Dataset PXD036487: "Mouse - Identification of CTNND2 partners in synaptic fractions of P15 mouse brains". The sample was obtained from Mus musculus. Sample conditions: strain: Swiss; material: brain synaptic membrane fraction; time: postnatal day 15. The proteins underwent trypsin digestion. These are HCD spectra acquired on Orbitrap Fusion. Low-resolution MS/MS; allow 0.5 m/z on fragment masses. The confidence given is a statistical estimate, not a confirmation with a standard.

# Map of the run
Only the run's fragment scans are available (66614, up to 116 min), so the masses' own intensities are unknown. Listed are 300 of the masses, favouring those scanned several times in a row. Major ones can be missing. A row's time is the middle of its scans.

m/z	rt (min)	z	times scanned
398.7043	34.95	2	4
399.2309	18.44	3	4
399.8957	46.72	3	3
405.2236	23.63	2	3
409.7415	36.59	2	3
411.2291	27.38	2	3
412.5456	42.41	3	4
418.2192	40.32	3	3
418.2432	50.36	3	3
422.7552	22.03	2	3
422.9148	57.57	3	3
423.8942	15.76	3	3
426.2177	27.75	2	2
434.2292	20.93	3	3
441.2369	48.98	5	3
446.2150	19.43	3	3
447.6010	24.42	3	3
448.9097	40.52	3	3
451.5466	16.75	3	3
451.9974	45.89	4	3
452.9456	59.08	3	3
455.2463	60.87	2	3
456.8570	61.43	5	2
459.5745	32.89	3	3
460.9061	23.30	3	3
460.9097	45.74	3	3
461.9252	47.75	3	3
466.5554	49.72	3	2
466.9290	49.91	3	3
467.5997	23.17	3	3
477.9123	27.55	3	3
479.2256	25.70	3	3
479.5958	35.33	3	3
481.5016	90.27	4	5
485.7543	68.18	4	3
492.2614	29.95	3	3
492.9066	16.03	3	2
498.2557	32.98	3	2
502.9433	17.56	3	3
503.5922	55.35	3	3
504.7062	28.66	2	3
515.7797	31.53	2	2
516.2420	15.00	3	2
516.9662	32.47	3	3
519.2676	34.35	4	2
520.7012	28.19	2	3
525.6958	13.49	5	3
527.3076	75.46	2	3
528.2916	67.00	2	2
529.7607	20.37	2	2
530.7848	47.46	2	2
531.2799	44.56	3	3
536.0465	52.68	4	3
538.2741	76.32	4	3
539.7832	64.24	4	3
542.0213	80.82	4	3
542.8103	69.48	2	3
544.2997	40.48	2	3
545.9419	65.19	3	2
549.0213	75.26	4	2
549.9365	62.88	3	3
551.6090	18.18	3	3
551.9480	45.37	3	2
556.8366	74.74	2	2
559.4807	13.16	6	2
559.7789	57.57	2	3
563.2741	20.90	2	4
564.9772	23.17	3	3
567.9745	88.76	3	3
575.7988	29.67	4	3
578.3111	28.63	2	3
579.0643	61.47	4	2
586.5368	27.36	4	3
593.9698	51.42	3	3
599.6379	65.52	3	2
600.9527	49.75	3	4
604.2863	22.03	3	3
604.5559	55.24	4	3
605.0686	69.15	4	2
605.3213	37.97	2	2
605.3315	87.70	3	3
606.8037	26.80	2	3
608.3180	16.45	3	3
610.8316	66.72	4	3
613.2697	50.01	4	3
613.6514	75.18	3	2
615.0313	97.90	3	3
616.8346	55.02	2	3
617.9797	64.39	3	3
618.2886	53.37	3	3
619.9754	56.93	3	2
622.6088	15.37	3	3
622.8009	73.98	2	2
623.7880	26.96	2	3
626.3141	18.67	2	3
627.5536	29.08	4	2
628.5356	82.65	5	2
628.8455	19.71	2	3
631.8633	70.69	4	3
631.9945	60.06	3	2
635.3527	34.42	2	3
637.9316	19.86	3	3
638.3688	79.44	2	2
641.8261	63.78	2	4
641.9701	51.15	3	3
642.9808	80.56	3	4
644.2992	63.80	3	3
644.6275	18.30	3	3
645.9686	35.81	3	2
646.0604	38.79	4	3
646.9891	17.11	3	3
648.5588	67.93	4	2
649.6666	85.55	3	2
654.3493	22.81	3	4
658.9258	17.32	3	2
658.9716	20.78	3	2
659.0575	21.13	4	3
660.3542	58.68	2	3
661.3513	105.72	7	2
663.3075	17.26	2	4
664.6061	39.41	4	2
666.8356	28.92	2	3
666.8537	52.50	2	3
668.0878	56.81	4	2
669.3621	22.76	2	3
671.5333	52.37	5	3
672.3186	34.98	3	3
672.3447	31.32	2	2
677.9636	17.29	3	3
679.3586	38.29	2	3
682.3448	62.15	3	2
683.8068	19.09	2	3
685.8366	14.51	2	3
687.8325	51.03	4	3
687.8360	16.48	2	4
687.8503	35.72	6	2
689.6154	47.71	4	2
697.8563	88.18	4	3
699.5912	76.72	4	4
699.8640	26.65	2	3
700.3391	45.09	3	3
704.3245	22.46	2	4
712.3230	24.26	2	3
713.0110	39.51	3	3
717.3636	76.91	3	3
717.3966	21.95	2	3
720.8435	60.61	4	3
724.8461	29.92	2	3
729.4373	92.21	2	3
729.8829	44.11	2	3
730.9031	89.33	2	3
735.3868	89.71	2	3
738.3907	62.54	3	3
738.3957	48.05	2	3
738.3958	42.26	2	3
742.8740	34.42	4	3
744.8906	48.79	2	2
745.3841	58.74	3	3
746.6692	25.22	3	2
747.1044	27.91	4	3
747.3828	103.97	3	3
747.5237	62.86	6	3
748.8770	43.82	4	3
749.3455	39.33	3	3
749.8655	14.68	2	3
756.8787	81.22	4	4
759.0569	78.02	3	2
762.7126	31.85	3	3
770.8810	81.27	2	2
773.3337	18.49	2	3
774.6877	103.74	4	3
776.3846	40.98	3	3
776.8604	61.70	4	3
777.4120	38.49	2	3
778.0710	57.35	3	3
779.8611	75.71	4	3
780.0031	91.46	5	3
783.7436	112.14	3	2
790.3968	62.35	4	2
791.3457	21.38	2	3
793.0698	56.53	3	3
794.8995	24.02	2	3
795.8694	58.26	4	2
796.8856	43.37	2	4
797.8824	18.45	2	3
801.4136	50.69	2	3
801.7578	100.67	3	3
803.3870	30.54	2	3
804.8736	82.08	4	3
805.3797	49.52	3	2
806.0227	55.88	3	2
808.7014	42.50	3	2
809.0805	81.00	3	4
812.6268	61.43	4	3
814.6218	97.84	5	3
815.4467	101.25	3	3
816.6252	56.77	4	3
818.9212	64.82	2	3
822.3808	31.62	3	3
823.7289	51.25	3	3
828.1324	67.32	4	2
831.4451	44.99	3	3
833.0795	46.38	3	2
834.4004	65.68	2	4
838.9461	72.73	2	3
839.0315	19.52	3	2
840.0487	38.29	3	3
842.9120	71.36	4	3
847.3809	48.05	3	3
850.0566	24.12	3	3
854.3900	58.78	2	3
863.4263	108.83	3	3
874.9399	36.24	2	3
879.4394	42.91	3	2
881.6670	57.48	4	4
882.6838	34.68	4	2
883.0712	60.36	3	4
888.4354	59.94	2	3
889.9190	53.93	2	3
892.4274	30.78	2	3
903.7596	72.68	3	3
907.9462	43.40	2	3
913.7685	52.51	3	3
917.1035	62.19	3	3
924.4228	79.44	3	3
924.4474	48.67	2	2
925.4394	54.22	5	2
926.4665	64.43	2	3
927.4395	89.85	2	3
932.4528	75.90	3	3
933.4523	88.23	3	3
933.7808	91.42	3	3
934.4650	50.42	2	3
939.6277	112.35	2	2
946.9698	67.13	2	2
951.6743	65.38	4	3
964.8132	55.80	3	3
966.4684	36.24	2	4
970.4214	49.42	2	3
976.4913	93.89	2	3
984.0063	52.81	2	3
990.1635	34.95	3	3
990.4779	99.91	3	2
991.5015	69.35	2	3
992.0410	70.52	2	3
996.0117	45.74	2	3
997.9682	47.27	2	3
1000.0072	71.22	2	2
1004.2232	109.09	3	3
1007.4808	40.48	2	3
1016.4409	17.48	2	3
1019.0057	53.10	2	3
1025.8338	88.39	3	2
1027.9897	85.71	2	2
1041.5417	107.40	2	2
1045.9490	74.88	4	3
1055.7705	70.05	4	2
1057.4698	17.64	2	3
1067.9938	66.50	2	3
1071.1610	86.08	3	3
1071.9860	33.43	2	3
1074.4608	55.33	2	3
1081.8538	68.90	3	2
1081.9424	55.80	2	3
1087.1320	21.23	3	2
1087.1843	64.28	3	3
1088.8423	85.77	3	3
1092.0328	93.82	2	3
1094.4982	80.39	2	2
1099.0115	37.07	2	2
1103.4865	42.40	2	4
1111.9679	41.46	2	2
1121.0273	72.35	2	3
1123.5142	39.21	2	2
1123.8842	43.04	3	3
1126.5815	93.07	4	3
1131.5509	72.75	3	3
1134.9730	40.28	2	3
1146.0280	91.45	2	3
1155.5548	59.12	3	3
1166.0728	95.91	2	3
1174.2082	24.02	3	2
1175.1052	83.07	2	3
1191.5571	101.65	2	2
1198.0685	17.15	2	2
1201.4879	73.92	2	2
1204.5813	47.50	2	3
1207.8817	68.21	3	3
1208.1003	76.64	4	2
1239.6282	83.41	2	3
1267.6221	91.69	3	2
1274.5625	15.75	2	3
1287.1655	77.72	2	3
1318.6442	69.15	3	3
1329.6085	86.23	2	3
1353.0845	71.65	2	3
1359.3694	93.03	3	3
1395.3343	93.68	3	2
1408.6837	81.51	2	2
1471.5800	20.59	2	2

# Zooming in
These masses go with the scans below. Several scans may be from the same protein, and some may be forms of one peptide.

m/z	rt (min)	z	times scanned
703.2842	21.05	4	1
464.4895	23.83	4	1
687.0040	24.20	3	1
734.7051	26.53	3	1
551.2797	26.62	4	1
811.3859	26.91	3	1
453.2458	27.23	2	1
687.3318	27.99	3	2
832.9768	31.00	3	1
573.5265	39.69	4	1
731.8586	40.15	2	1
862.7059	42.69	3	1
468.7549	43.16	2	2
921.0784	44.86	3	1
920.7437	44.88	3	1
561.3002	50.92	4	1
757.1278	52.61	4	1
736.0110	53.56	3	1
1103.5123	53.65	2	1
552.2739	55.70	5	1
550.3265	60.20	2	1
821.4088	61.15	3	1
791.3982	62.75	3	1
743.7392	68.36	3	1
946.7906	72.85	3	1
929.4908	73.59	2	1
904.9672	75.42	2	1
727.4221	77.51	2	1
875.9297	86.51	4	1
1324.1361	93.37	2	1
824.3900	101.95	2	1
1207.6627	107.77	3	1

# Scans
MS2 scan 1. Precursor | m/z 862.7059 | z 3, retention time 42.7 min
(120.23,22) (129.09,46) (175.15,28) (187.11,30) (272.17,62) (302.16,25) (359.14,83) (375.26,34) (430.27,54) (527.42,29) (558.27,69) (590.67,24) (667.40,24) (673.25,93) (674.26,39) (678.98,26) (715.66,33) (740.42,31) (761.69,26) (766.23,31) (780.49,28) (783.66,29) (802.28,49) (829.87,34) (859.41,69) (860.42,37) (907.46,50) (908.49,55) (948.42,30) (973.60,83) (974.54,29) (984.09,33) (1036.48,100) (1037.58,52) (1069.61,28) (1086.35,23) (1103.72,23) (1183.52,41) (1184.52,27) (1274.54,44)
Annotation:
y1 +R: 175.15
y2 +P: 272.17
y3 +S: 359.14
y4 +A: 430.27
y6 +GA: 558.27
y7 +D: 673.25
y8 +E: 802.28
y9 +G: 859.41
y10 +N: 973.60
y13 +DGE: 1274.54
b8: 907.46
b9 +E: 1036.48
b10 +F: 1183.52
y21-H2O^2+: 1103.72
b17-H2O^2+: 948.42
imm(F): 120.23
y7 iso1: 674.26
y9 iso1: 860.42
y10 iso1: 974.54
b9 iso1: 1037.58
b10 iso1: 1184.52
Candidate: KAYMQGEVEFEDGENGEDGAASPR (confidence 99%)
Protein: Inositol 1,4,5-trisphosphate-gated calcium channel ITPR1 (Itpr1, P11881)

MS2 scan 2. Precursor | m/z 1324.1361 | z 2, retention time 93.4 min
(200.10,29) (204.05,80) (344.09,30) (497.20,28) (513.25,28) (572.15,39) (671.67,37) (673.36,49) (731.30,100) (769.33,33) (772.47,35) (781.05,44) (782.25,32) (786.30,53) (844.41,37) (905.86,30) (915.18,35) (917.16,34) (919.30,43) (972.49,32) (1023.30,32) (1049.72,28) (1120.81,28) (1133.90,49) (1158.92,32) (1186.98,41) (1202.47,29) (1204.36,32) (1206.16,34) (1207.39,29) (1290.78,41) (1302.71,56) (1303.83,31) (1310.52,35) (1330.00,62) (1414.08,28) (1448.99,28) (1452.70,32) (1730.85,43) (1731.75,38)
Annotation:
y7: 731.30
y8 +I: 844.41
y9 +Q: 972.49
y15: 1730.85
b8: 786.30
b9 +M: 917.16
b8-NH3: 769.33
y15 iso1: 1731.75
Candidate: ITGTNAEVMPAQWEFQIGPCEGIR (confidence 90%)
Protein: Glutamine synthetase (Glul, P15105)

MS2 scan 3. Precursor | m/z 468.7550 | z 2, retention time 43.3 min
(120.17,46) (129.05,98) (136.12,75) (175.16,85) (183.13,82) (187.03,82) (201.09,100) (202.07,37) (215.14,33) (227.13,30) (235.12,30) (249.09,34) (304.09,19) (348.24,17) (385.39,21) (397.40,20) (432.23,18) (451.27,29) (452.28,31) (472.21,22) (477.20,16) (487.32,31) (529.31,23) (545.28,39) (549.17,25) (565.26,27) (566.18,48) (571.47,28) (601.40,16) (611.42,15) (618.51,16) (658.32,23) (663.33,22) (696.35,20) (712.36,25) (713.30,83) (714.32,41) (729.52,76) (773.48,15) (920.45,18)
Annotation: no ion series assigned
Candidate: unidentified

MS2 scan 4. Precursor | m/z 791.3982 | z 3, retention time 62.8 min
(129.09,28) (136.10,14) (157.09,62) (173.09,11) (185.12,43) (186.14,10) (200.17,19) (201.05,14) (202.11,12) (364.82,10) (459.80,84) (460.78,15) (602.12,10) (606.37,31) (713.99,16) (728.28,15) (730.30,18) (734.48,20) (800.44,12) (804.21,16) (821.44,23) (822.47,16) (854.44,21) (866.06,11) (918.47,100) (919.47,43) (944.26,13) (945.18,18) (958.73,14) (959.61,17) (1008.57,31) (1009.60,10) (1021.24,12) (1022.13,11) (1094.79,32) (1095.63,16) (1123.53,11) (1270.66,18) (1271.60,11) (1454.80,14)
Annotation:
y5: 606.37
y6 +Q: 734.48
y7 +S: 821.44
y8 +P: 918.47
y8^2+: 459.80
y18^2+: 1021.24
y19^2+ +F: 1094.79
y19^3+: 730.30
b2 +AL: 185.12
b13: 1454.80
b13^2+: 728.28
y1-H2O or a2: 157.09
imm(Y): 136.10
y7 iso1: 822.47
y8 iso1: 919.47
Candidate: ALFDYDKTKDSGLPSQGLNFR (confidence 90%)
Protein: Disks large homolog 1 (Dlg1, Q811D0)

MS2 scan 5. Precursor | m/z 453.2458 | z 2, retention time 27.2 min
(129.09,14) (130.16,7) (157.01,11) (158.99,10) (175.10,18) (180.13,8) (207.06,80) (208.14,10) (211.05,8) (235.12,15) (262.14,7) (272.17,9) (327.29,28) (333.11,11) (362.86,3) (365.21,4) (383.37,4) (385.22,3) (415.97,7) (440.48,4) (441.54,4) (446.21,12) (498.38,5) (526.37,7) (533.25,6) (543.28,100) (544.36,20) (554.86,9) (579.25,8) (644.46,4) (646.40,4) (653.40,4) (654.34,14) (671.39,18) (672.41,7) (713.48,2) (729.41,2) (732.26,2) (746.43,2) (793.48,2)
Annotation:
y1 +R: 175.10
y2 +S: 262.14
y3 +A: 333.11
y4 +L: 446.21
y5 +P: 543.28
y5^2+: 272.17
y6 +Q: 671.39
b2 +SF: 235.12
b6: 644.46
y1-H2O: 157.01
y5-NH3: 526.37
y6-H2O: 653.40
y6-NH3: 654.34
y6-H2O^2+: 327.29
b7-H2O: 713.48
a2: 207.06
y5 iso1: 544.36
y6 iso1: 672.41
Candidate: SFQPLASR (confidence 99%)
Protein: a variant or close relative of CLIP-associating protein 2 (Clasp2, Q8BRT1)

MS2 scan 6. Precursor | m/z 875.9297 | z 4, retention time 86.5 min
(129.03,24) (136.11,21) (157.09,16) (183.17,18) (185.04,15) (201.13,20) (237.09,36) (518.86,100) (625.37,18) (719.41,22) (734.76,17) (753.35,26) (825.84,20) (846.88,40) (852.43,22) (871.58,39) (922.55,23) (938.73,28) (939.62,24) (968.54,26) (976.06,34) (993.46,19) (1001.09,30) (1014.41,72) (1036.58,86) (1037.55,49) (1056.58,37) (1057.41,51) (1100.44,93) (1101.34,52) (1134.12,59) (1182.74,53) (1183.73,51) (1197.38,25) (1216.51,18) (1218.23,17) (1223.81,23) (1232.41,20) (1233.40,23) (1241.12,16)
Annotation:
y5: 625.37
y6 +Q: 753.35
y7 +V: 852.43
y9 +PS: 1036.58
y9^2+: 518.86
y21^2+: 1216.51
y33^3+: 1134.12
b2 +VG: 157.09
b12: 968.54
b21^2+: 1001.09
b25^2+: 1232.41
y8-NH3: 922.55
a2: 129.03
b24^2+ or b14: 1182.74
imm(Y): 136.11
y9 iso1: 1037.55
Candidate: VGGPSKEGGAGAVDEDDFIKAFTDVPSVQIYSSR as its M+2 isotope (confidence 90%)
Protein: CLIP-associating protein 2 (Clasp2, Q8BRT1)

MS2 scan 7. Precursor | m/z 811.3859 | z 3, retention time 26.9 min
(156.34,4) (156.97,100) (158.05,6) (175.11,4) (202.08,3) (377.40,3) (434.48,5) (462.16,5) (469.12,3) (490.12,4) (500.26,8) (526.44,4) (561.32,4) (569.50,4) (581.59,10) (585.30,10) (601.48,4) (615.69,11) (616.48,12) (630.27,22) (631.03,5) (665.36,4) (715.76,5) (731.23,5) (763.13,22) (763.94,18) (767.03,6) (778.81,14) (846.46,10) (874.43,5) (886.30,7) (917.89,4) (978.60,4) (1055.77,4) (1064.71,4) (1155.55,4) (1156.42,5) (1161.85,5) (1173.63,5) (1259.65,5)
Annotation:
y5: 601.48
y8 +PIS(ph): 978.60
y11 +PPS: 1259.65
y11^2+: 630.27
y16^2+: 874.43
y17^2+ +S: 917.89
b9: 886.30
b10^2+ +L: 500.26
b12 +SS: 1173.63
b22^3+: 763.13
y10-H3PO4: 1064.71
y11-H3PO4: 1161.85
y11-H3PO4^2+: 581.59
y21-H3PO4^2+: 1055.77
b12-H2O: 1155.55
parent-H3PO4^3+: 778.81
Candidate: HSTASNSSNLSSPPSPIS(ph)PQKTK (confidence 75%) / HSTASNSSNLSSPPS(ph)PISPQKTK (confidence 10%)
Protein: Serine/threonine-protein kinase MRCK alpha (Cdc42bpa, Q3UU96)

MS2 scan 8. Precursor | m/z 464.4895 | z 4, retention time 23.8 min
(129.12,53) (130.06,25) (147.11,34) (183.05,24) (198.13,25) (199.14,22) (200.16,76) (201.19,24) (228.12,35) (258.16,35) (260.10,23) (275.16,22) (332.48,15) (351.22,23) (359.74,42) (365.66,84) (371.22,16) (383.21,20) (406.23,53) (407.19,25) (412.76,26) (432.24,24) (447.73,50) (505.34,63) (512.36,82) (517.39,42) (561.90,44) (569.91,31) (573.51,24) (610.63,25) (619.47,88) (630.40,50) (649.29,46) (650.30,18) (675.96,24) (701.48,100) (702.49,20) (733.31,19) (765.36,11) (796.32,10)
Annotation:
y1 +K: 147.11
y2 +Q: 275.16
y3 +M: 406.23
y4 +V: 505.34
y6 +DL: 733.31
y14^3+: 573.51
b6: 765.36
b6^2+: 383.21
b7^2+ +E: 447.73
b8^2+ +E: 512.36
b9^2+ +V: 561.90
b10^2+ +D: 619.47
b11^2+ +L: 675.96
y1-H2O: 129.12
y10^2+ or b10-H2O^2+: 610.63
Candidate: HVRDKEEEVDLVMQK (confidence 99%)
Protein: Serine/threonine-protein kinase MRCK alpha (Cdc42bpa, Q3UU96)

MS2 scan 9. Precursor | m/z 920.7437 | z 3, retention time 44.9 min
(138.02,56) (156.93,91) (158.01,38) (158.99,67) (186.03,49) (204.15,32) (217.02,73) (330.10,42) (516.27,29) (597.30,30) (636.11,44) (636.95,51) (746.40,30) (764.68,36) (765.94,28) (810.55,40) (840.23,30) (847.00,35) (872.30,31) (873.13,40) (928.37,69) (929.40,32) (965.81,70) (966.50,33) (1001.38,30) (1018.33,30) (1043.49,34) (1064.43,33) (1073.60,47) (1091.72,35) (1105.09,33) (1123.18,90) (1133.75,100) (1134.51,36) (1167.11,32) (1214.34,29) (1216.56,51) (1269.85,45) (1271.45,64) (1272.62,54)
Annotation:
y9: 928.37
y10 +D: 1043.49
y12 +PM: 1271.45
y12^2+: 636.11
y20^2+: 1073.60
y21^2+ +V: 1123.18
b2 +SE: 217.02
b3 +L: 330.10
b4 +W: 516.27
b24^3+: 872.30
b5-H2O: 597.30
imm(W): 158.99
y9 iso1: 929.40
Candidate: SELWVYKGQGPDEPMDGASGENEHK (confidence 90%)
Protein: Inositol 1,4,5-trisphosphate-gated calcium channel ITPR1 (Itpr1, P11881)

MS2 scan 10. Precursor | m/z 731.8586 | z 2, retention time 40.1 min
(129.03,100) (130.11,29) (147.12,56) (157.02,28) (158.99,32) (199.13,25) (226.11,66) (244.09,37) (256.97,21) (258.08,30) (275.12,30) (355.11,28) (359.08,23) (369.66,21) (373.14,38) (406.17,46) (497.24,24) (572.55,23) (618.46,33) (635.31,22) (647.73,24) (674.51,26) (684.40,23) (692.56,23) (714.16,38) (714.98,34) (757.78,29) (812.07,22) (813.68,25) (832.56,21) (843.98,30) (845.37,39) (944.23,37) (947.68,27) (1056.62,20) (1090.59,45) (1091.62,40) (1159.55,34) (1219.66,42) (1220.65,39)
Relative to scan 8, the neutral mass is about 392.23 Da lighter. The peaks in common include scan 8's y1, y2 and y3. Moved by the same mass: scan 8's b6 to 373.14 (b3 here).
Annotation:
y1 +K: 147.12
y2 +Q: 275.12
y3 +M: 406.17
y5 +LV: 618.46
y7 +VD: 832.56
y9 +EE: 1090.59
y10 +E: 1219.66
y11^2+ +K: 674.51
b2 +DK: 244.09
b3 +E: 373.14
b7: 845.37
y1-H2O: 129.03
b2-H2O: 226.11
b3-H2O: 355.11
y10 iso1: 1220.65
Candidate: DKEEEVDLVMQK (confidence 99%)
Protein: Serine/threonine-protein kinase MRCK alpha (Cdc42bpa, Q3UU96)

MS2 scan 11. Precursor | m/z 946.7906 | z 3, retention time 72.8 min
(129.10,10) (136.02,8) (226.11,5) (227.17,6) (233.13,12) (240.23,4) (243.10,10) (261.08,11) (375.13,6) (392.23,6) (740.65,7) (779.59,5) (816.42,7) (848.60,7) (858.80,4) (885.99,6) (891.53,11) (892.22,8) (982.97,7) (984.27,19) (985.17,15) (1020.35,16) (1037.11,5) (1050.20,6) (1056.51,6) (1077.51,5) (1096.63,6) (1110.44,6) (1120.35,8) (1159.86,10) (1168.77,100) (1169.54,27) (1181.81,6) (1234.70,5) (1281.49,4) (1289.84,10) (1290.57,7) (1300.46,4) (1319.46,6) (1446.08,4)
Annotation:
y8: 1110.44
y12^2+: 740.65
y15^2+ +SSQ: 891.53
y16^2+ +W: 984.27
y17^2+ +A: 1020.35
y19^2+ +SL: 1120.35
y20^2+ +P: 1168.77
y20^3+: 779.59
y22^2+ +NQ: 1289.84
b2 +FL: 261.08
b3 +N: 375.13
b2-H2O: 243.10
a2: 233.13
y20-H2O^2+ or y20-NH3^2+: 1159.86
imm(Y): 136.02
Candidate: FLNQPSLAWSSQPQSGRDDIYWSR (confidence 90%)
Protein: Junctional cadherin 5-associated protein (Jcad, Q5DTX6)

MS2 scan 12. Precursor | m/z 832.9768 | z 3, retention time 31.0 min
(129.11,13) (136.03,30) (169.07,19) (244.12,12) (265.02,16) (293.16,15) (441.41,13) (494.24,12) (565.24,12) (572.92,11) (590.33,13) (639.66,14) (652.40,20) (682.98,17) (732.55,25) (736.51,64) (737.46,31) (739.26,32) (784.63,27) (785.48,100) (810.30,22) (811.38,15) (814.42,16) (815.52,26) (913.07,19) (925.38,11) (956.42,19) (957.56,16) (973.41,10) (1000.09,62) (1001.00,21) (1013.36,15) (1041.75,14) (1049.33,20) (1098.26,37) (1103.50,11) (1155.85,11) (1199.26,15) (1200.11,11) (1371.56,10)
Annotation:
y4: 494.24
y5 +A: 565.24
y7 +SS: 739.26
y8 +A: 810.30
y9 +D: 925.38
y16^2+: 815.52
b2 +YE: 293.16
b12: 1371.56
a2: 265.02
y6 or y19^3+: 652.40
imm(Y): 136.03
Candidate: YESYGMHSDDDANSDASSACSER (confidence 90%)
Protein: CLIP-associating protein 2 (Clasp2, Q8BRT1)

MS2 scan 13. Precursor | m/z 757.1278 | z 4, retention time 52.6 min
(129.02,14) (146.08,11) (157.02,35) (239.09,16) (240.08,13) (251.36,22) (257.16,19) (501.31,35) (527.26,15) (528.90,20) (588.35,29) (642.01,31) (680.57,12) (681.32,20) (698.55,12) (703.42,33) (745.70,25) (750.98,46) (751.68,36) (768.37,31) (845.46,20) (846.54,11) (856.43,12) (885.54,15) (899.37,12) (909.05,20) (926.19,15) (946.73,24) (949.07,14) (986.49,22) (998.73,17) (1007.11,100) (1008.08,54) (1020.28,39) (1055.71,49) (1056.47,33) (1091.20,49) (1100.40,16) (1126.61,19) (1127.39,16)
Annotation:
y5: 501.31
y5^2+: 251.36
y6 +S: 588.35
y7 +D: 703.42
y9 +AA: 845.46
y15^2+: 698.55
y26^3+: 856.43
y28^3+ +AS: 909.05
y29^3+ +L: 946.73
b18^2+: 949.07
b20^2+ +AA: 1020.28
b20^3+: 680.57
b21^2+ +A: 1055.71
b22^2+ +A: 1091.20
b23^2+ +A: 1126.61
b23^3+: 751.68
y1-H2O: 157.02
y10-NH3: 899.37
y9 iso1: 846.54
Candidate: TSLASLRSEQSNGSVLHEAAAAAADSPAGTR (confidence 90%)
Protein: Junctophilin-1 (Jph1, Q9ET80)

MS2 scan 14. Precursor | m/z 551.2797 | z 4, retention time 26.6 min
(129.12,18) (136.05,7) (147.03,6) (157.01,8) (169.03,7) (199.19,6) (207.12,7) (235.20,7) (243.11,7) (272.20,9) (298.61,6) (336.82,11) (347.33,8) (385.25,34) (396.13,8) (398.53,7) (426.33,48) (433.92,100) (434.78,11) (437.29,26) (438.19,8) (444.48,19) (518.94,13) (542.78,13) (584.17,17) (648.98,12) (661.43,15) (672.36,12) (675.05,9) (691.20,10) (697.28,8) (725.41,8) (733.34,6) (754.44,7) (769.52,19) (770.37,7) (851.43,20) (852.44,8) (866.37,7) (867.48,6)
Annotation:
y6: 584.17
y7 +L: 697.28
y8 +G: 754.44
y9 +P: 851.43
y9^2+: 426.33
y12^2+ +GGA: 518.94
b7: 725.41
y1-H2O: 157.01
y9 iso1: 852.44
Candidate: DGKPQAQAQLEGGAPGLGGHGTR (confidence 90%)
Protein: Leucine-rich repeat-containing protein 24 (Lrrc24, Q8BHA1)

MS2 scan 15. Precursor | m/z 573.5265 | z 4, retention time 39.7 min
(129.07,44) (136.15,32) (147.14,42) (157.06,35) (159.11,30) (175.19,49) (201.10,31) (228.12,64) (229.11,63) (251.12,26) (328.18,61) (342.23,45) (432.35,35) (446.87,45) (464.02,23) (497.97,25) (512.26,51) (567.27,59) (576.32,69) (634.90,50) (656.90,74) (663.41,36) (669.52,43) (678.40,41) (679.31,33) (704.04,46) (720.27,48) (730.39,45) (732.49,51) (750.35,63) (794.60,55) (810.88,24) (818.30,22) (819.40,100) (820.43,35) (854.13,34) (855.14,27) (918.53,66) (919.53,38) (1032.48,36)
Annotation:
y1 +R: 175.19
y4 +GSL: 432.35
y6 +GS: 576.32
y7 +S: 663.41
y8 +S: 750.35
b2 +IH: 251.12
b7^2+: 446.87
b11^2+: 678.40
y1-H2O: 157.06
y11^2+ or b8^2+: 512.26
y13^2+ or b10^2+: 634.90
Candidate: IHDLREQMMNSSVSSGSGSLR (confidence 99%)
Protein: Disks large homolog 1 (Dlg1, Q811D0)

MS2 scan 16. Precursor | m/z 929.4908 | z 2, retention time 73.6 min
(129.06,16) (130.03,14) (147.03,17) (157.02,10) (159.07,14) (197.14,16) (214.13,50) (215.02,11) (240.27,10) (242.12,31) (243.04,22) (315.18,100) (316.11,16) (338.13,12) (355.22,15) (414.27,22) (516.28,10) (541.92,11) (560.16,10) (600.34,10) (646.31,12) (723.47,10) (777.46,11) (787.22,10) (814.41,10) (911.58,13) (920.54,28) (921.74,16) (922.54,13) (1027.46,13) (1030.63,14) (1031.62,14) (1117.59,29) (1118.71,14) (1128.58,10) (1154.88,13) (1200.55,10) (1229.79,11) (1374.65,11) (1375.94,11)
Annotation:
y1 +K: 147.03
y3 +PA: 315.18
y4 +V: 414.27
y5 +W: 600.34
y9: 1030.63
y9^2+: 516.28
y10 +S: 1117.59
y12 +EQ: 1374.65
b2 +QI: 242.12
b3 +I: 355.22
y1-H2O: 129.06
b3-NH3: 338.13
b6-H2O: 723.47
b10-NH3: 1128.58
a2: 214.13
parent-H2O^2+: 920.54
imm(W): 159.07
y10 iso1: 1118.71
Candidate: QIIEEQSGPYIWVPAK (confidence 99%)
Protein: Disks large homolog 1 (Dlg1, Q811D0)

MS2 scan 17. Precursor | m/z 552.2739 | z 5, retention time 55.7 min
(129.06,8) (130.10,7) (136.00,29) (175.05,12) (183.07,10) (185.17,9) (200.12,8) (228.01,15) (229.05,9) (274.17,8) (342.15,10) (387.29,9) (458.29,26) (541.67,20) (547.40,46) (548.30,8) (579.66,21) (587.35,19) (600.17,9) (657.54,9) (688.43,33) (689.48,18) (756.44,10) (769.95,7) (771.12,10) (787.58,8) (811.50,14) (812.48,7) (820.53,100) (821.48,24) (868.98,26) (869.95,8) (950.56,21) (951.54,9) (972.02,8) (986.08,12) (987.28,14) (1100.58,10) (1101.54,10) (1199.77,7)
Annotation:
y1 +R: 175.05
y2 +V: 274.17
y3 +I: 387.29
y4 +A: 458.29
y5 +E: 587.35
y6 +T: 688.43
y7 +V: 787.58
b14^2+: 820.53
b14^3+: 547.40
b15^2+ +P: 868.98
b15^3+: 579.66
b16^2+ +Y: 950.56
b17^2+ +A: 986.08
y10-H2O: 1100.58
b14-H2O^2+: 811.50
imm(Y): 136.00
y6 iso1: 689.48
Candidate: KGYFEDRRPSANCDPYAVTEAIVR (confidence 90%)
Protein: Glutamine synthetase (Glul, P15105)

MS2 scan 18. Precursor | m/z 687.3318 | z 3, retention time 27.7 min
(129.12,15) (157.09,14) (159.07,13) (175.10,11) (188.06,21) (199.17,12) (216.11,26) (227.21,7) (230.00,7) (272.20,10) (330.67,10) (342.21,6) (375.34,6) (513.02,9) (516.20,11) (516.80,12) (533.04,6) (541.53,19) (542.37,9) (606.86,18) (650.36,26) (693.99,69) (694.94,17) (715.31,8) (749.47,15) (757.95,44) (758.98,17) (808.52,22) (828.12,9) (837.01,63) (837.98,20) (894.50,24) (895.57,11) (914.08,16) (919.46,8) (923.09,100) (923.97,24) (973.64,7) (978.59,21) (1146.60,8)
Annotation:
y1 +R: 175.10
y2 +P: 272.20
y9^2+: 513.02
y10^2+ +G: 541.53
y11^2+ +M: 606.86
y12^2+ +S: 650.36
y13^2+ +S: 693.99
y14^2+ +Q: 757.95
y15^2+ +T: 808.52
y16^2+ +G: 837.01
y17^2+ +N(deam): 894.50
y18^2+ +G: 923.09
y19^2+ +T: 973.64
b2 +NT: 216.11
y1-H2O: 157.09
y8-H2O: 919.46
y16-H2O^2+: 828.12
y18-H2O^2+: 914.08
b2-NH3: 199.17
a2: 188.06
Candidate: NTGN(deam)GTQSSMGSPLTRPTPR (confidence 90%)
Protein: CLIP-associating protein 2 (Clasp2, Q8BRT1)

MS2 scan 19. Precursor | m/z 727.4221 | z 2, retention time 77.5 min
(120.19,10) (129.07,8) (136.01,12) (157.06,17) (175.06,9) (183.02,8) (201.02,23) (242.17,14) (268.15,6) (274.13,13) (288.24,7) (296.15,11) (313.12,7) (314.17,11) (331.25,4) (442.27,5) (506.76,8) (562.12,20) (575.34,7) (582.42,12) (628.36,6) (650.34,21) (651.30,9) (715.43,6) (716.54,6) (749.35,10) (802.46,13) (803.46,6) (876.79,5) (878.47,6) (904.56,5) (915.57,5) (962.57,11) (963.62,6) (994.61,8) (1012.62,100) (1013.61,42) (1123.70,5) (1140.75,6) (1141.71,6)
Annotation:
y1 +R: 175.06
y2 +L: 288.24
y5 +LQV: 628.36
y6 +S: 715.43
y7 +S: 802.46
y8 +L: 915.57
y9 +P: 1012.62
y9^2+: 506.76
y10 +Q: 1140.75
b2 +EA: 201.02
b3 +L: 314.17
b4 +Q: 442.27
y1-H2O: 157.06
y9-H2O: 994.61
y10-NH3: 1123.70
y10-H2O^2+: 562.12
b2-H2O: 183.02
b3-H2O: 296.15
y7 iso1: 803.46
y9 iso1: 1013.61
Candidate: EALQPLSSLQVLR (confidence 99%)
Protein: Leucine-rich repeat-containing protein 24 (Lrrc24, Q8BHA1)

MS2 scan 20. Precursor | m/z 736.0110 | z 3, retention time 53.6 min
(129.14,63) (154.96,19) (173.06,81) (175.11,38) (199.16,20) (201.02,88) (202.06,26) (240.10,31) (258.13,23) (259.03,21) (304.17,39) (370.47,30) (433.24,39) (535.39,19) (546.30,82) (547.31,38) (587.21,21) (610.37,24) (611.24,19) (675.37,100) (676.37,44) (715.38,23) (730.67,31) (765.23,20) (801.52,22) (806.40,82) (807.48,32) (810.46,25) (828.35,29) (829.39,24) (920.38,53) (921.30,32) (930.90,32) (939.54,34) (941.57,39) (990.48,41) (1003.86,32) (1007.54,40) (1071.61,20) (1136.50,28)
Annotation:
y1 +R: 175.11
y2 +E: 304.17
y3 +E: 433.24
y4 +L: 546.30
y5 +E: 675.37
y6 +M: 806.40
y7 +N: 920.38
y8 +S: 1007.54
y9 +E: 1136.50
y16^2+: 1003.86
b2 +AE: 201.02
b5 +EQE: 587.21
b6 +K: 715.38
b7 +L: 828.35
b8 +L: 941.57
y13-H2O^2+: 801.52
a2: 173.06
y13^2+ or b7-H2O: 810.46
y4 iso1: 547.31
y5 iso1: 676.37
y6 iso1: 807.48
y7 iso1: 921.30
Candidate: AEEQEKLLEESNMELEER (confidence 99%)
Protein: Kinesin-like protein KIF3A (Kif3a, P28741)

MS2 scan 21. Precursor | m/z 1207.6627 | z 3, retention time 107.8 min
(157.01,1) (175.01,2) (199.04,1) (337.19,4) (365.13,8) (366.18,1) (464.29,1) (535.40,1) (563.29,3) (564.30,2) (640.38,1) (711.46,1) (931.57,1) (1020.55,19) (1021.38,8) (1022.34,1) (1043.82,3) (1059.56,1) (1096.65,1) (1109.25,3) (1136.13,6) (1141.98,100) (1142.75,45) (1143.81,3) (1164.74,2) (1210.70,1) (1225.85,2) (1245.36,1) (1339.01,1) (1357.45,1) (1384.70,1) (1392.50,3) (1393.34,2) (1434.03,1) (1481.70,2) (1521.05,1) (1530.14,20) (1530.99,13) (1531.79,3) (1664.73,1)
Annotation:
y21^2+: 1109.25
y28^2+: 1481.70
y29^2+ +P: 1530.14
y29^3+: 1020.55
b6: 563.29
a4: 365.13
y33^3+ or b22^2+: 1141.98
b6 iso1: 564.30
Candidate: VVPPGIPPGTQTLFLQDNSIAHLEQGSLAPLAALR (confidence 90%)
Protein: Leucine-rich repeat-containing protein 24 (Lrrc24, Q8BHA1)

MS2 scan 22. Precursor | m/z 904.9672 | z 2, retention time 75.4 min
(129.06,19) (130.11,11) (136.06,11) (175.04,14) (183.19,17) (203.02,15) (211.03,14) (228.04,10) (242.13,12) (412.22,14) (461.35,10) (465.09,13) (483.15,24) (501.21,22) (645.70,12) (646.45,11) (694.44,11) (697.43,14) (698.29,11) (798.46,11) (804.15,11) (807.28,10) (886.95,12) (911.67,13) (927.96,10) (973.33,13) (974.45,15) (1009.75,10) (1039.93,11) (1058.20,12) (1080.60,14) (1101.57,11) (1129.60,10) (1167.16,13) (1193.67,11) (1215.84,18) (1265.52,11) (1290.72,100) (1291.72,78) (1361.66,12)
Annotation:
y6: 694.44
y7 +L: 807.28
y9^2+ +AS: 483.15
y10 +D: 1080.60
y11 +L: 1193.67
y12 +P: 1290.72
y13 +A: 1361.66
y16^2+ +GST: 804.15
b2 +TT: 203.02
y1-H2O: 129.06
y2-H2O: 228.04
b3-H2O: 242.13
b6-H2O: 501.21
a2: 175.04
a11: 974.45
imm(Y): 136.06
y12 iso1: 1291.72
Candidate: TTGSTAPLDASLVYDAVK (confidence 90%)
Protein: C-Jun-amino-terminal kinase-interacting protein 2 (Mapk8ip2, Q9ERE9)

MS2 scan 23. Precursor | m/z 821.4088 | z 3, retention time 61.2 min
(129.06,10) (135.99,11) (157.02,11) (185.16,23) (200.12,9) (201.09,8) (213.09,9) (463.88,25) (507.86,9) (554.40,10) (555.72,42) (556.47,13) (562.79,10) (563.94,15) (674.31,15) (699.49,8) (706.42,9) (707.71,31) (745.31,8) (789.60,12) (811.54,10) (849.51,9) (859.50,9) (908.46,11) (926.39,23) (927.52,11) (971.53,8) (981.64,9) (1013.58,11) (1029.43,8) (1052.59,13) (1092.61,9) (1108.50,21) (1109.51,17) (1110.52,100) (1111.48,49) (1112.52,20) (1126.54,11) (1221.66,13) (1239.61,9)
Annotation:
y8: 926.39
y8^2+: 463.88
y9 +S: 1013.58
y10 +P: 1110.52
y10^2+: 555.72
b2 +AG: 129.06
b14: 1126.54
b14^2+: 563.94
b15 +L: 1239.61
y10-H2O: 1092.61
y15-H2O^2+: 789.60
b11-H2O: 849.51
b14-H2O: 1108.50
y8-H2O or b21-H2O^2+: 908.46
y8 iso1: 927.52
b14-H2O iso1: 1109.51
y10 iso1: 1111.48
Candidate: AGGGPGSQALAGDSLIPSPSLEESHK (confidence 60%)
Protein: C-Jun-amino-terminal kinase-interacting protein 2 (Mapk8ip2, Q9ERE9), if the peptide is right

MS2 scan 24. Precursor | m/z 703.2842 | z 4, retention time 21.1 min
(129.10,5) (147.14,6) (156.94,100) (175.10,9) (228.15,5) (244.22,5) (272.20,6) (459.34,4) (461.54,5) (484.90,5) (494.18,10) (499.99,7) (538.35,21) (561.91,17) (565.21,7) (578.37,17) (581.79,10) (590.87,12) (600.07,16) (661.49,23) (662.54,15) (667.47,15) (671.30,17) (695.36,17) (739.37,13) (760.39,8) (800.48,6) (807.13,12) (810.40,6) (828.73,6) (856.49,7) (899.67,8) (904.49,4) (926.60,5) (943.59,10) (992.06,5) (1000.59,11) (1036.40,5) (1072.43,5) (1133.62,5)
Annotation:
y1 +R: 175.10
y4 +CSE: 494.18
y5 +A: 565.21
y7 +SS: 739.37
y8 +A: 810.40
b12^3+: 499.99
b13^3+ +D: 538.35
b14^3+ +A: 561.91
b15^2+ +N: 899.67
b15^3+: 600.07
b17^2+ +SD: 1000.59
b17^3+: 667.47
b3-NH3: 459.34
a1: 129.10
b2^2+ or y1-H2O: 156.94
b9^2+ or y12-NH3^2+: 590.87
b13^2+ or b22^3+: 807.13
Candidate: RRYESYGMHSDDDANSDASSACSER as its M+1 isotope (confidence 95%)
Protein: CLIP-associating protein 2 (Clasp2, Q8BRT1)

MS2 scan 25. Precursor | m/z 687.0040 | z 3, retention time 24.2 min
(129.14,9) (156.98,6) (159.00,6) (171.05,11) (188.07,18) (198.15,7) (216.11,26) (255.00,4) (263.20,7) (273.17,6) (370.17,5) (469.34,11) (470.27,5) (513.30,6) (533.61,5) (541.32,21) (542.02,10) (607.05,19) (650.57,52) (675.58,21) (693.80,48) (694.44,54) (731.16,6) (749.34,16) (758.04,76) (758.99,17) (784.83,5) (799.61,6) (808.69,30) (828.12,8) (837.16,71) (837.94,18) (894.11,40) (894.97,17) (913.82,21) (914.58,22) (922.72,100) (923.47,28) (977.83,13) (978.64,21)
Against scan 18, the neutral mass is about 0.98 Da lighter. Recurring here: that scan's y11^2+, y12^2+, y13^2+, y14^2+, y15^2+, y16^2+, y17^2+ and y18^2+.
Annotation:
y8^2+: 469.34
y10^2+ +GS: 541.32
y11^2+ +M: 607.05
y12^2+ +S: 650.57
y13^2+ +S: 693.80
y14^2+ +Q: 758.04
y15^2+ +T: 808.69
y16^2+ +G: 837.16
y17^2+ +N: 894.11
y18^2+ +G: 922.72
b2 +NT: 216.11
b3 +G: 273.17
b10: 978.64
y1-H2O: 156.98
y15-H2O^2+: 799.61
y16-H2O^2+: 828.12
b2-H2O: 198.15
b4-NH3: 370.17
a2: 188.07
y14-NH3^2+ or y14-H2O^2+: 749.34
Candidate: NTGNGTQSSMGSPLTRPTPR (confidence 99%)
Protein: CLIP-associating protein 2 (Clasp2, Q8BRT1)

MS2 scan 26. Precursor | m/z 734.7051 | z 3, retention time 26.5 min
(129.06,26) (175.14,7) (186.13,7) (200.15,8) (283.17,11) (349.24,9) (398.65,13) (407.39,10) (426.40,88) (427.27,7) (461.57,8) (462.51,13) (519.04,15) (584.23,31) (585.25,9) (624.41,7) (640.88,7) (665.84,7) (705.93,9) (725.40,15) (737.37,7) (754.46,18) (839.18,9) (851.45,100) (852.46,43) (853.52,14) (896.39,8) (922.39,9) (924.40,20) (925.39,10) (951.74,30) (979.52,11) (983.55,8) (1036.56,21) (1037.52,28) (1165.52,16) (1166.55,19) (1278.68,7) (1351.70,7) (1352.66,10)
Same neutral mass as scan 14, at another charge and at about the same time. The peaks in common include scan 14's b7, y6, y8, y9, y9^2+ and y12^2+.
Annotation:
y1 +R: 175.14
y6: 584.23
y7^2+ +L: 349.24
y8 +G: 754.46
y9 +P: 851.45
y9^2+: 426.40
y10 +A: 922.39
y10^2+: 461.57
y11 +G: 979.52
y12 +G: 1036.56
y12^2+: 519.04
y13 +E: 1165.52
y14 +L: 1278.68
y18^2+: 839.18
y20^2+ +PQ: 951.74
b7: 725.40
b8^2+ +A: 398.65
b9 +Q: 924.40
b10 +L: 1037.52
b11 +E: 1166.55
b13^2+ +GG: 640.88
b14 +A: 1351.70
y8-NH3: 737.37
b3-H2O: 283.17
a9: 896.39
y6 iso1: 585.25
y9 iso1: 852.46
b9 iso1: 925.39
Candidate: DGKPQAQAQLEGGAPGLGGHGTR (confidence 99%)
Protein: Leucine-rich repeat-containing protein 24 (Lrrc24, Q8BHA1)

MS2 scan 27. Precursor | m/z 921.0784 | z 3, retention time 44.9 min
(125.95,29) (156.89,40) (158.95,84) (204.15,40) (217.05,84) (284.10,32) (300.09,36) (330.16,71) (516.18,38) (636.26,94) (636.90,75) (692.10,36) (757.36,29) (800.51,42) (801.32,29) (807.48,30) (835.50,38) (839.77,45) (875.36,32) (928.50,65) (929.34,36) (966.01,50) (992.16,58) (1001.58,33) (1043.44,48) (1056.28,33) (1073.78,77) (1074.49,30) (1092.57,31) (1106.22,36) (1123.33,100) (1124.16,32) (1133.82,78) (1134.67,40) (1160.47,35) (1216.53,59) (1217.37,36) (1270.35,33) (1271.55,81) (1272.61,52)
Annotation:
y2 +HK: 284.10
y7: 800.51
y9 +GA: 928.50
y10 +D: 1043.44
y12 +PM: 1271.55
y12^2+: 636.26
y16^2+: 835.50
y19^2+ +KGQ: 992.16
y20^2+ +Y: 1073.78
y21^2+ +V: 1123.33
y22^2+ +W: 1216.53
b2 +SE: 217.05
b3 +L: 330.16
b4 +W: 516.18
b9-NH3: 1074.49
imm(W): 158.95
y9 iso1: 929.34
Candidate: SELWVYKGQGPDEPMDGASGENEHK as its M+1 isotope (confidence 85%)
Protein: Inositol 1,4,5-trisphosphate-gated calcium channel ITPR1 (Itpr1, P11881)

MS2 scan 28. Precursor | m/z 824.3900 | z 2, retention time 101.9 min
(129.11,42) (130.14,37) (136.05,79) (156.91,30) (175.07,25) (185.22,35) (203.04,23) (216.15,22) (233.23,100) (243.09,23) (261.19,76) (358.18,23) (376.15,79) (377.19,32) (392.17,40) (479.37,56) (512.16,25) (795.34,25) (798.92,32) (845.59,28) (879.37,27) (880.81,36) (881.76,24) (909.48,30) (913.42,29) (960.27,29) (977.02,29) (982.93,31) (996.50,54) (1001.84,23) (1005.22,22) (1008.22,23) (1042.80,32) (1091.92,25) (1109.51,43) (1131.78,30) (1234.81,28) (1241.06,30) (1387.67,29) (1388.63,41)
Annotation:
y3 +MNK: 392.17
y4 +S: 479.37
y8: 909.48
y9 +S: 996.50
y10 +L: 1109.51
b3 +FLD: 376.15
y1-H2O: 129.11
b3-H2O: 358.18
a2: 233.23
b2-H2O or y2-H2O: 243.09
y2 or b2: 261.19
y12 or b12: 1387.67
imm(Y): 136.05
Candidate: FLDYLSDLCVSMNK (confidence 99%)
Protein: Inositol 1,4,5-trisphosphate-gated calcium channel ITPR1 (Itpr1, P11881)

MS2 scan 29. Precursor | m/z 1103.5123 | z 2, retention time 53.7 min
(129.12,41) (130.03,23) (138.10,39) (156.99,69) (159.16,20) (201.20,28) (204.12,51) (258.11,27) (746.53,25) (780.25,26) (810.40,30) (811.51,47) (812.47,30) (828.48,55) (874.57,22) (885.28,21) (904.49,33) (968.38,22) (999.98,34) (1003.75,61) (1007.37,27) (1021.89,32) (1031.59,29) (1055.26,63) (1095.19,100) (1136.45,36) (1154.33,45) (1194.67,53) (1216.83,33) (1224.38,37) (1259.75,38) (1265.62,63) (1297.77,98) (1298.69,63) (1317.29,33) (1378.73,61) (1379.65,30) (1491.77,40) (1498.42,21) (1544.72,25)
The same neutral mass as scan 20, at another charge and at about the same time. The peaks in common include that scan's b2, b7, y8, y9 and y16^2+.
Annotation:
y8: 1007.37
y9 +E: 1136.45
y10 +E: 1265.62
y11 +L: 1378.73
y12 +L: 1491.77
y12^2+: 746.53
y16^2+: 1003.75
b2 +AE: 201.20
b7: 828.48
b7-NH3: 811.51
b7-H2O or y13^2+: 810.40
b7-NH3 iso1: 812.47
y11 iso1: 1379.65
Candidate: AEEQEKLLEESNMELEER (confidence 90%)
Protein: Kinesin-like protein KIF3A (Kif3a, P28741)

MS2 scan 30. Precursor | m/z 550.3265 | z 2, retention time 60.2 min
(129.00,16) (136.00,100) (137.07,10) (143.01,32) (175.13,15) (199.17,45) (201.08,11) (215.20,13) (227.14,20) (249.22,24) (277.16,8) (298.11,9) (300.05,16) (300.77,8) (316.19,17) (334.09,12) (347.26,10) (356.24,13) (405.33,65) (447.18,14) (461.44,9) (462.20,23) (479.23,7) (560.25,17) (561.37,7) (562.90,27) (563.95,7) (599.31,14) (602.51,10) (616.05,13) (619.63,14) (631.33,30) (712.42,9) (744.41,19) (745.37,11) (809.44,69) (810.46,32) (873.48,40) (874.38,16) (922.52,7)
Annotation:
y1 +R: 175.13
y4 +TGN: 447.18
y5 +L: 560.25
y6 +A: 631.33
y6^2+: 316.19
y7 +L: 744.41
y8 +E: 873.48
b2 +LL: 227.14
b3 +E: 356.24
a2: 199.17
y5 iso1: 561.37
y7 iso1: 745.37
y8 iso1: 874.38
Candidate: LLELALTGNR (confidence 99%)
Protein: Leucine-rich repeat-containing protein 24 (Lrrc24, Q8BHA1)

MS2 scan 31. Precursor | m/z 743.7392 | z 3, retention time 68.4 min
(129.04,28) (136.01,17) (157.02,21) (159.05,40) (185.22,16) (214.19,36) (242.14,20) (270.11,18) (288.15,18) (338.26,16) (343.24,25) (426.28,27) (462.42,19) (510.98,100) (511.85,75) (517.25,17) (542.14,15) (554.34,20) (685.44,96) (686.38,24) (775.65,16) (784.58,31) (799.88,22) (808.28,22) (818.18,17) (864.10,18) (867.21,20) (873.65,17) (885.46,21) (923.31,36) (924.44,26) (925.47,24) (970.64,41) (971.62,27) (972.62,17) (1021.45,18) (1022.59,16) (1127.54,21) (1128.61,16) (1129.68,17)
Annotation:
y4: 517.25
y6 +PA: 685.44
y6^2+: 343.24
y7 +V: 784.58
y8 +W: 970.64
y14^2+: 808.28
b2 +QI: 242.14
b8: 885.46
y15-H2O^2+: 864.10
b3-NH3: 338.26
b10-H2O: 1127.54
a2: 214.19
imm(Y): 136.01
imm(W): 159.05
y6 iso1: 686.38
y8 iso1: 971.62
b10-H2O iso1: 1128.61
Candidate: QIIEEQSGPYIWVPAKEKL as its M+1 isotope (confidence 90%)
Protein: Disks large homolog 1 (Dlg1, Q811D0)

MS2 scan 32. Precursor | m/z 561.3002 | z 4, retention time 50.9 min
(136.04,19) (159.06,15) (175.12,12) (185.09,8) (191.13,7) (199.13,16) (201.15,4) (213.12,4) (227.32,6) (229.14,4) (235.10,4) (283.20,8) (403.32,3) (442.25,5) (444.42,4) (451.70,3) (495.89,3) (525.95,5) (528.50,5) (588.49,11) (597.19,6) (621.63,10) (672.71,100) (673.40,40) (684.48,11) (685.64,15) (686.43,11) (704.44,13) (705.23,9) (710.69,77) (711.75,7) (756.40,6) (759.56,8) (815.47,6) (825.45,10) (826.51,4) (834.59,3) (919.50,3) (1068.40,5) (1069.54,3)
Annotation:
y1 +R: 175.12
y5: 672.71
y10^2+: 588.49
y18^3+: 710.69
b2 +IL: 227.32
a2: 199.13
b18-H2O^3+ or b18-NH3^3+: 684.48
imm(Y): 136.04
Candidate: ILTERGYSFTTTAEREIVR (confidence 80%)
Protein: Actin, cytoplasmic 1 (Actb, P60710) (or a close relative), if the peptide is right

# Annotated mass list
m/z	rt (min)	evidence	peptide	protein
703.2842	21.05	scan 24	RRYESYGMHSDDDANSDASSACSER as its M+1 isotope	Clasp2
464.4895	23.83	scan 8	HVRDKEEEVDLVMQK	Cdc42bpa
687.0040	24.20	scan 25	NTGNGTQSSMGSPLTRPTPR	Clasp2
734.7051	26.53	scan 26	DGKPQAQAQLEGGAPGLGGHGTR	Lrrc24
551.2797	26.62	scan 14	DGKPQAQAQLEGGAPGLGGHGTR	Lrrc24
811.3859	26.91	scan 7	HSTASNSSNLSSPPSPIS(ph)PQKTK (site uncertain)	Cdc42bpa
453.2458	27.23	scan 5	SFQPLASR	a variant or close relative of Clasp2
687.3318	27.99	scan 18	NTGN(deam)GTQSSMGSPLTRPTPR	Clasp2
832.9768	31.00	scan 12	YESYGMHSDDDANSDASSACSER	Clasp2
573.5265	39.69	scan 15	IHDLREQMMNSSVSSGSGSLR	Dlg1
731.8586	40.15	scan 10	DKEEEVDLVMQK	Cdc42bpa
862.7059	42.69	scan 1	KAYMQGEVEFEDGENGEDGAASPR	Itpr1
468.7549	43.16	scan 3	unlabelled	-
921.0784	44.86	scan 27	SELWVYKGQGPDEPMDGASGENEHK as its M+1 isotope	Itpr1
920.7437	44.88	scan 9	SELWVYKGQGPDEPMDGASGENEHK	Itpr1
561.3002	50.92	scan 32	ILTERGYSFTTTAEREIVR (uncertain)	Actb (or a close relative), if the peptide is right
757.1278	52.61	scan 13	TSLASLRSEQSNGSVLHEAAAAAADSPAGTR	Jph1
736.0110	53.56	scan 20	AEEQEKLLEESNMELEER	Kif3a
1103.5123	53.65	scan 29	AEEQEKLLEESNMELEER	Kif3a
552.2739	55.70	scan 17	KGYFEDRRPSANCDPYAVTEAIVR	Glul
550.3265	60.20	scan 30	LLELALTGNR	Lrrc24
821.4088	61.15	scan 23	AGGGPGSQALAGDSLIPSPSLEESHK (uncertain)	Mapk8ip2, if the peptide is right
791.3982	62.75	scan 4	ALFDYDKTKDSGLPSQGLNFR	Dlg1
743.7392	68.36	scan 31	QIIEEQSGPYIWVPAKEKL as its M+1 isotope	Dlg1
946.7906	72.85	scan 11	FLNQPSLAWSSQPQSGRDDIYWSR	Jcad
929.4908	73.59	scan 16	QIIEEQSGPYIWVPAK	Dlg1
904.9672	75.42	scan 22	TTGSTAPLDASLVYDAVK	Mapk8ip2
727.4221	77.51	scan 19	EALQPLSSLQVLR	Lrrc24
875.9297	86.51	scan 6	VGGPSKEGGAGAVDEDDFIKAFTDVPSVQIYSSR as its M+2 isotope	Clasp2
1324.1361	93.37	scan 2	ITGTNAEVMPAQWEFQIGPCEGIR	Glul
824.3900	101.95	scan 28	FLDYLSDLCVSMNK	Itpr1
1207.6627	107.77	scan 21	VVPPGIPPGTQTLFLQDNSIAHLEQGSLAPLAALR	Lrrc24

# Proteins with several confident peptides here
- Scans 1, 9, 27 and 28: 3 peptides of Inositol 1,4,5-trisphosphate-gated calcium channel ITPR1 (Itpr1, P11881). These scans cover residues 630-643, 1129-1153 and 2126-2149 of its 2749 residues.
- Scans 2 and 17: 2 peptides of Glutamine synthetase (Glul, P15105). These scans cover residues 190-213 and 334-357 of its 373 residues.
- Scans 4, 15, 16 and 31: 4 peptides of Disks large homolog 1 (Dlg1, Q811D0). These scans cover residues 557-577, 588-608 and 887-905 of its 905 residues.
- Scans 5, 6, 12, 18, 24 and 25: 5 peptides of CLIP-associating protein 2 (Clasp2, Q8BRT1) or of its close relatives.
- Scans 7, 8 and 10: 3 peptides of Serine/threonine-protein kinase MRCK alpha (Cdc42bpa, Q3UU96). These scans cover residues 599-613 and 1683-1705 of its 1719 residues.
- Scans 14, 19, 21, 26 and 30: 4 peptides of Leucine-rich repeat-containing protein 24 (Lrrc24, Q8BHA1). These scans cover residues 51-85, 108-117, 196-208 and 309-331 of its 521 residues.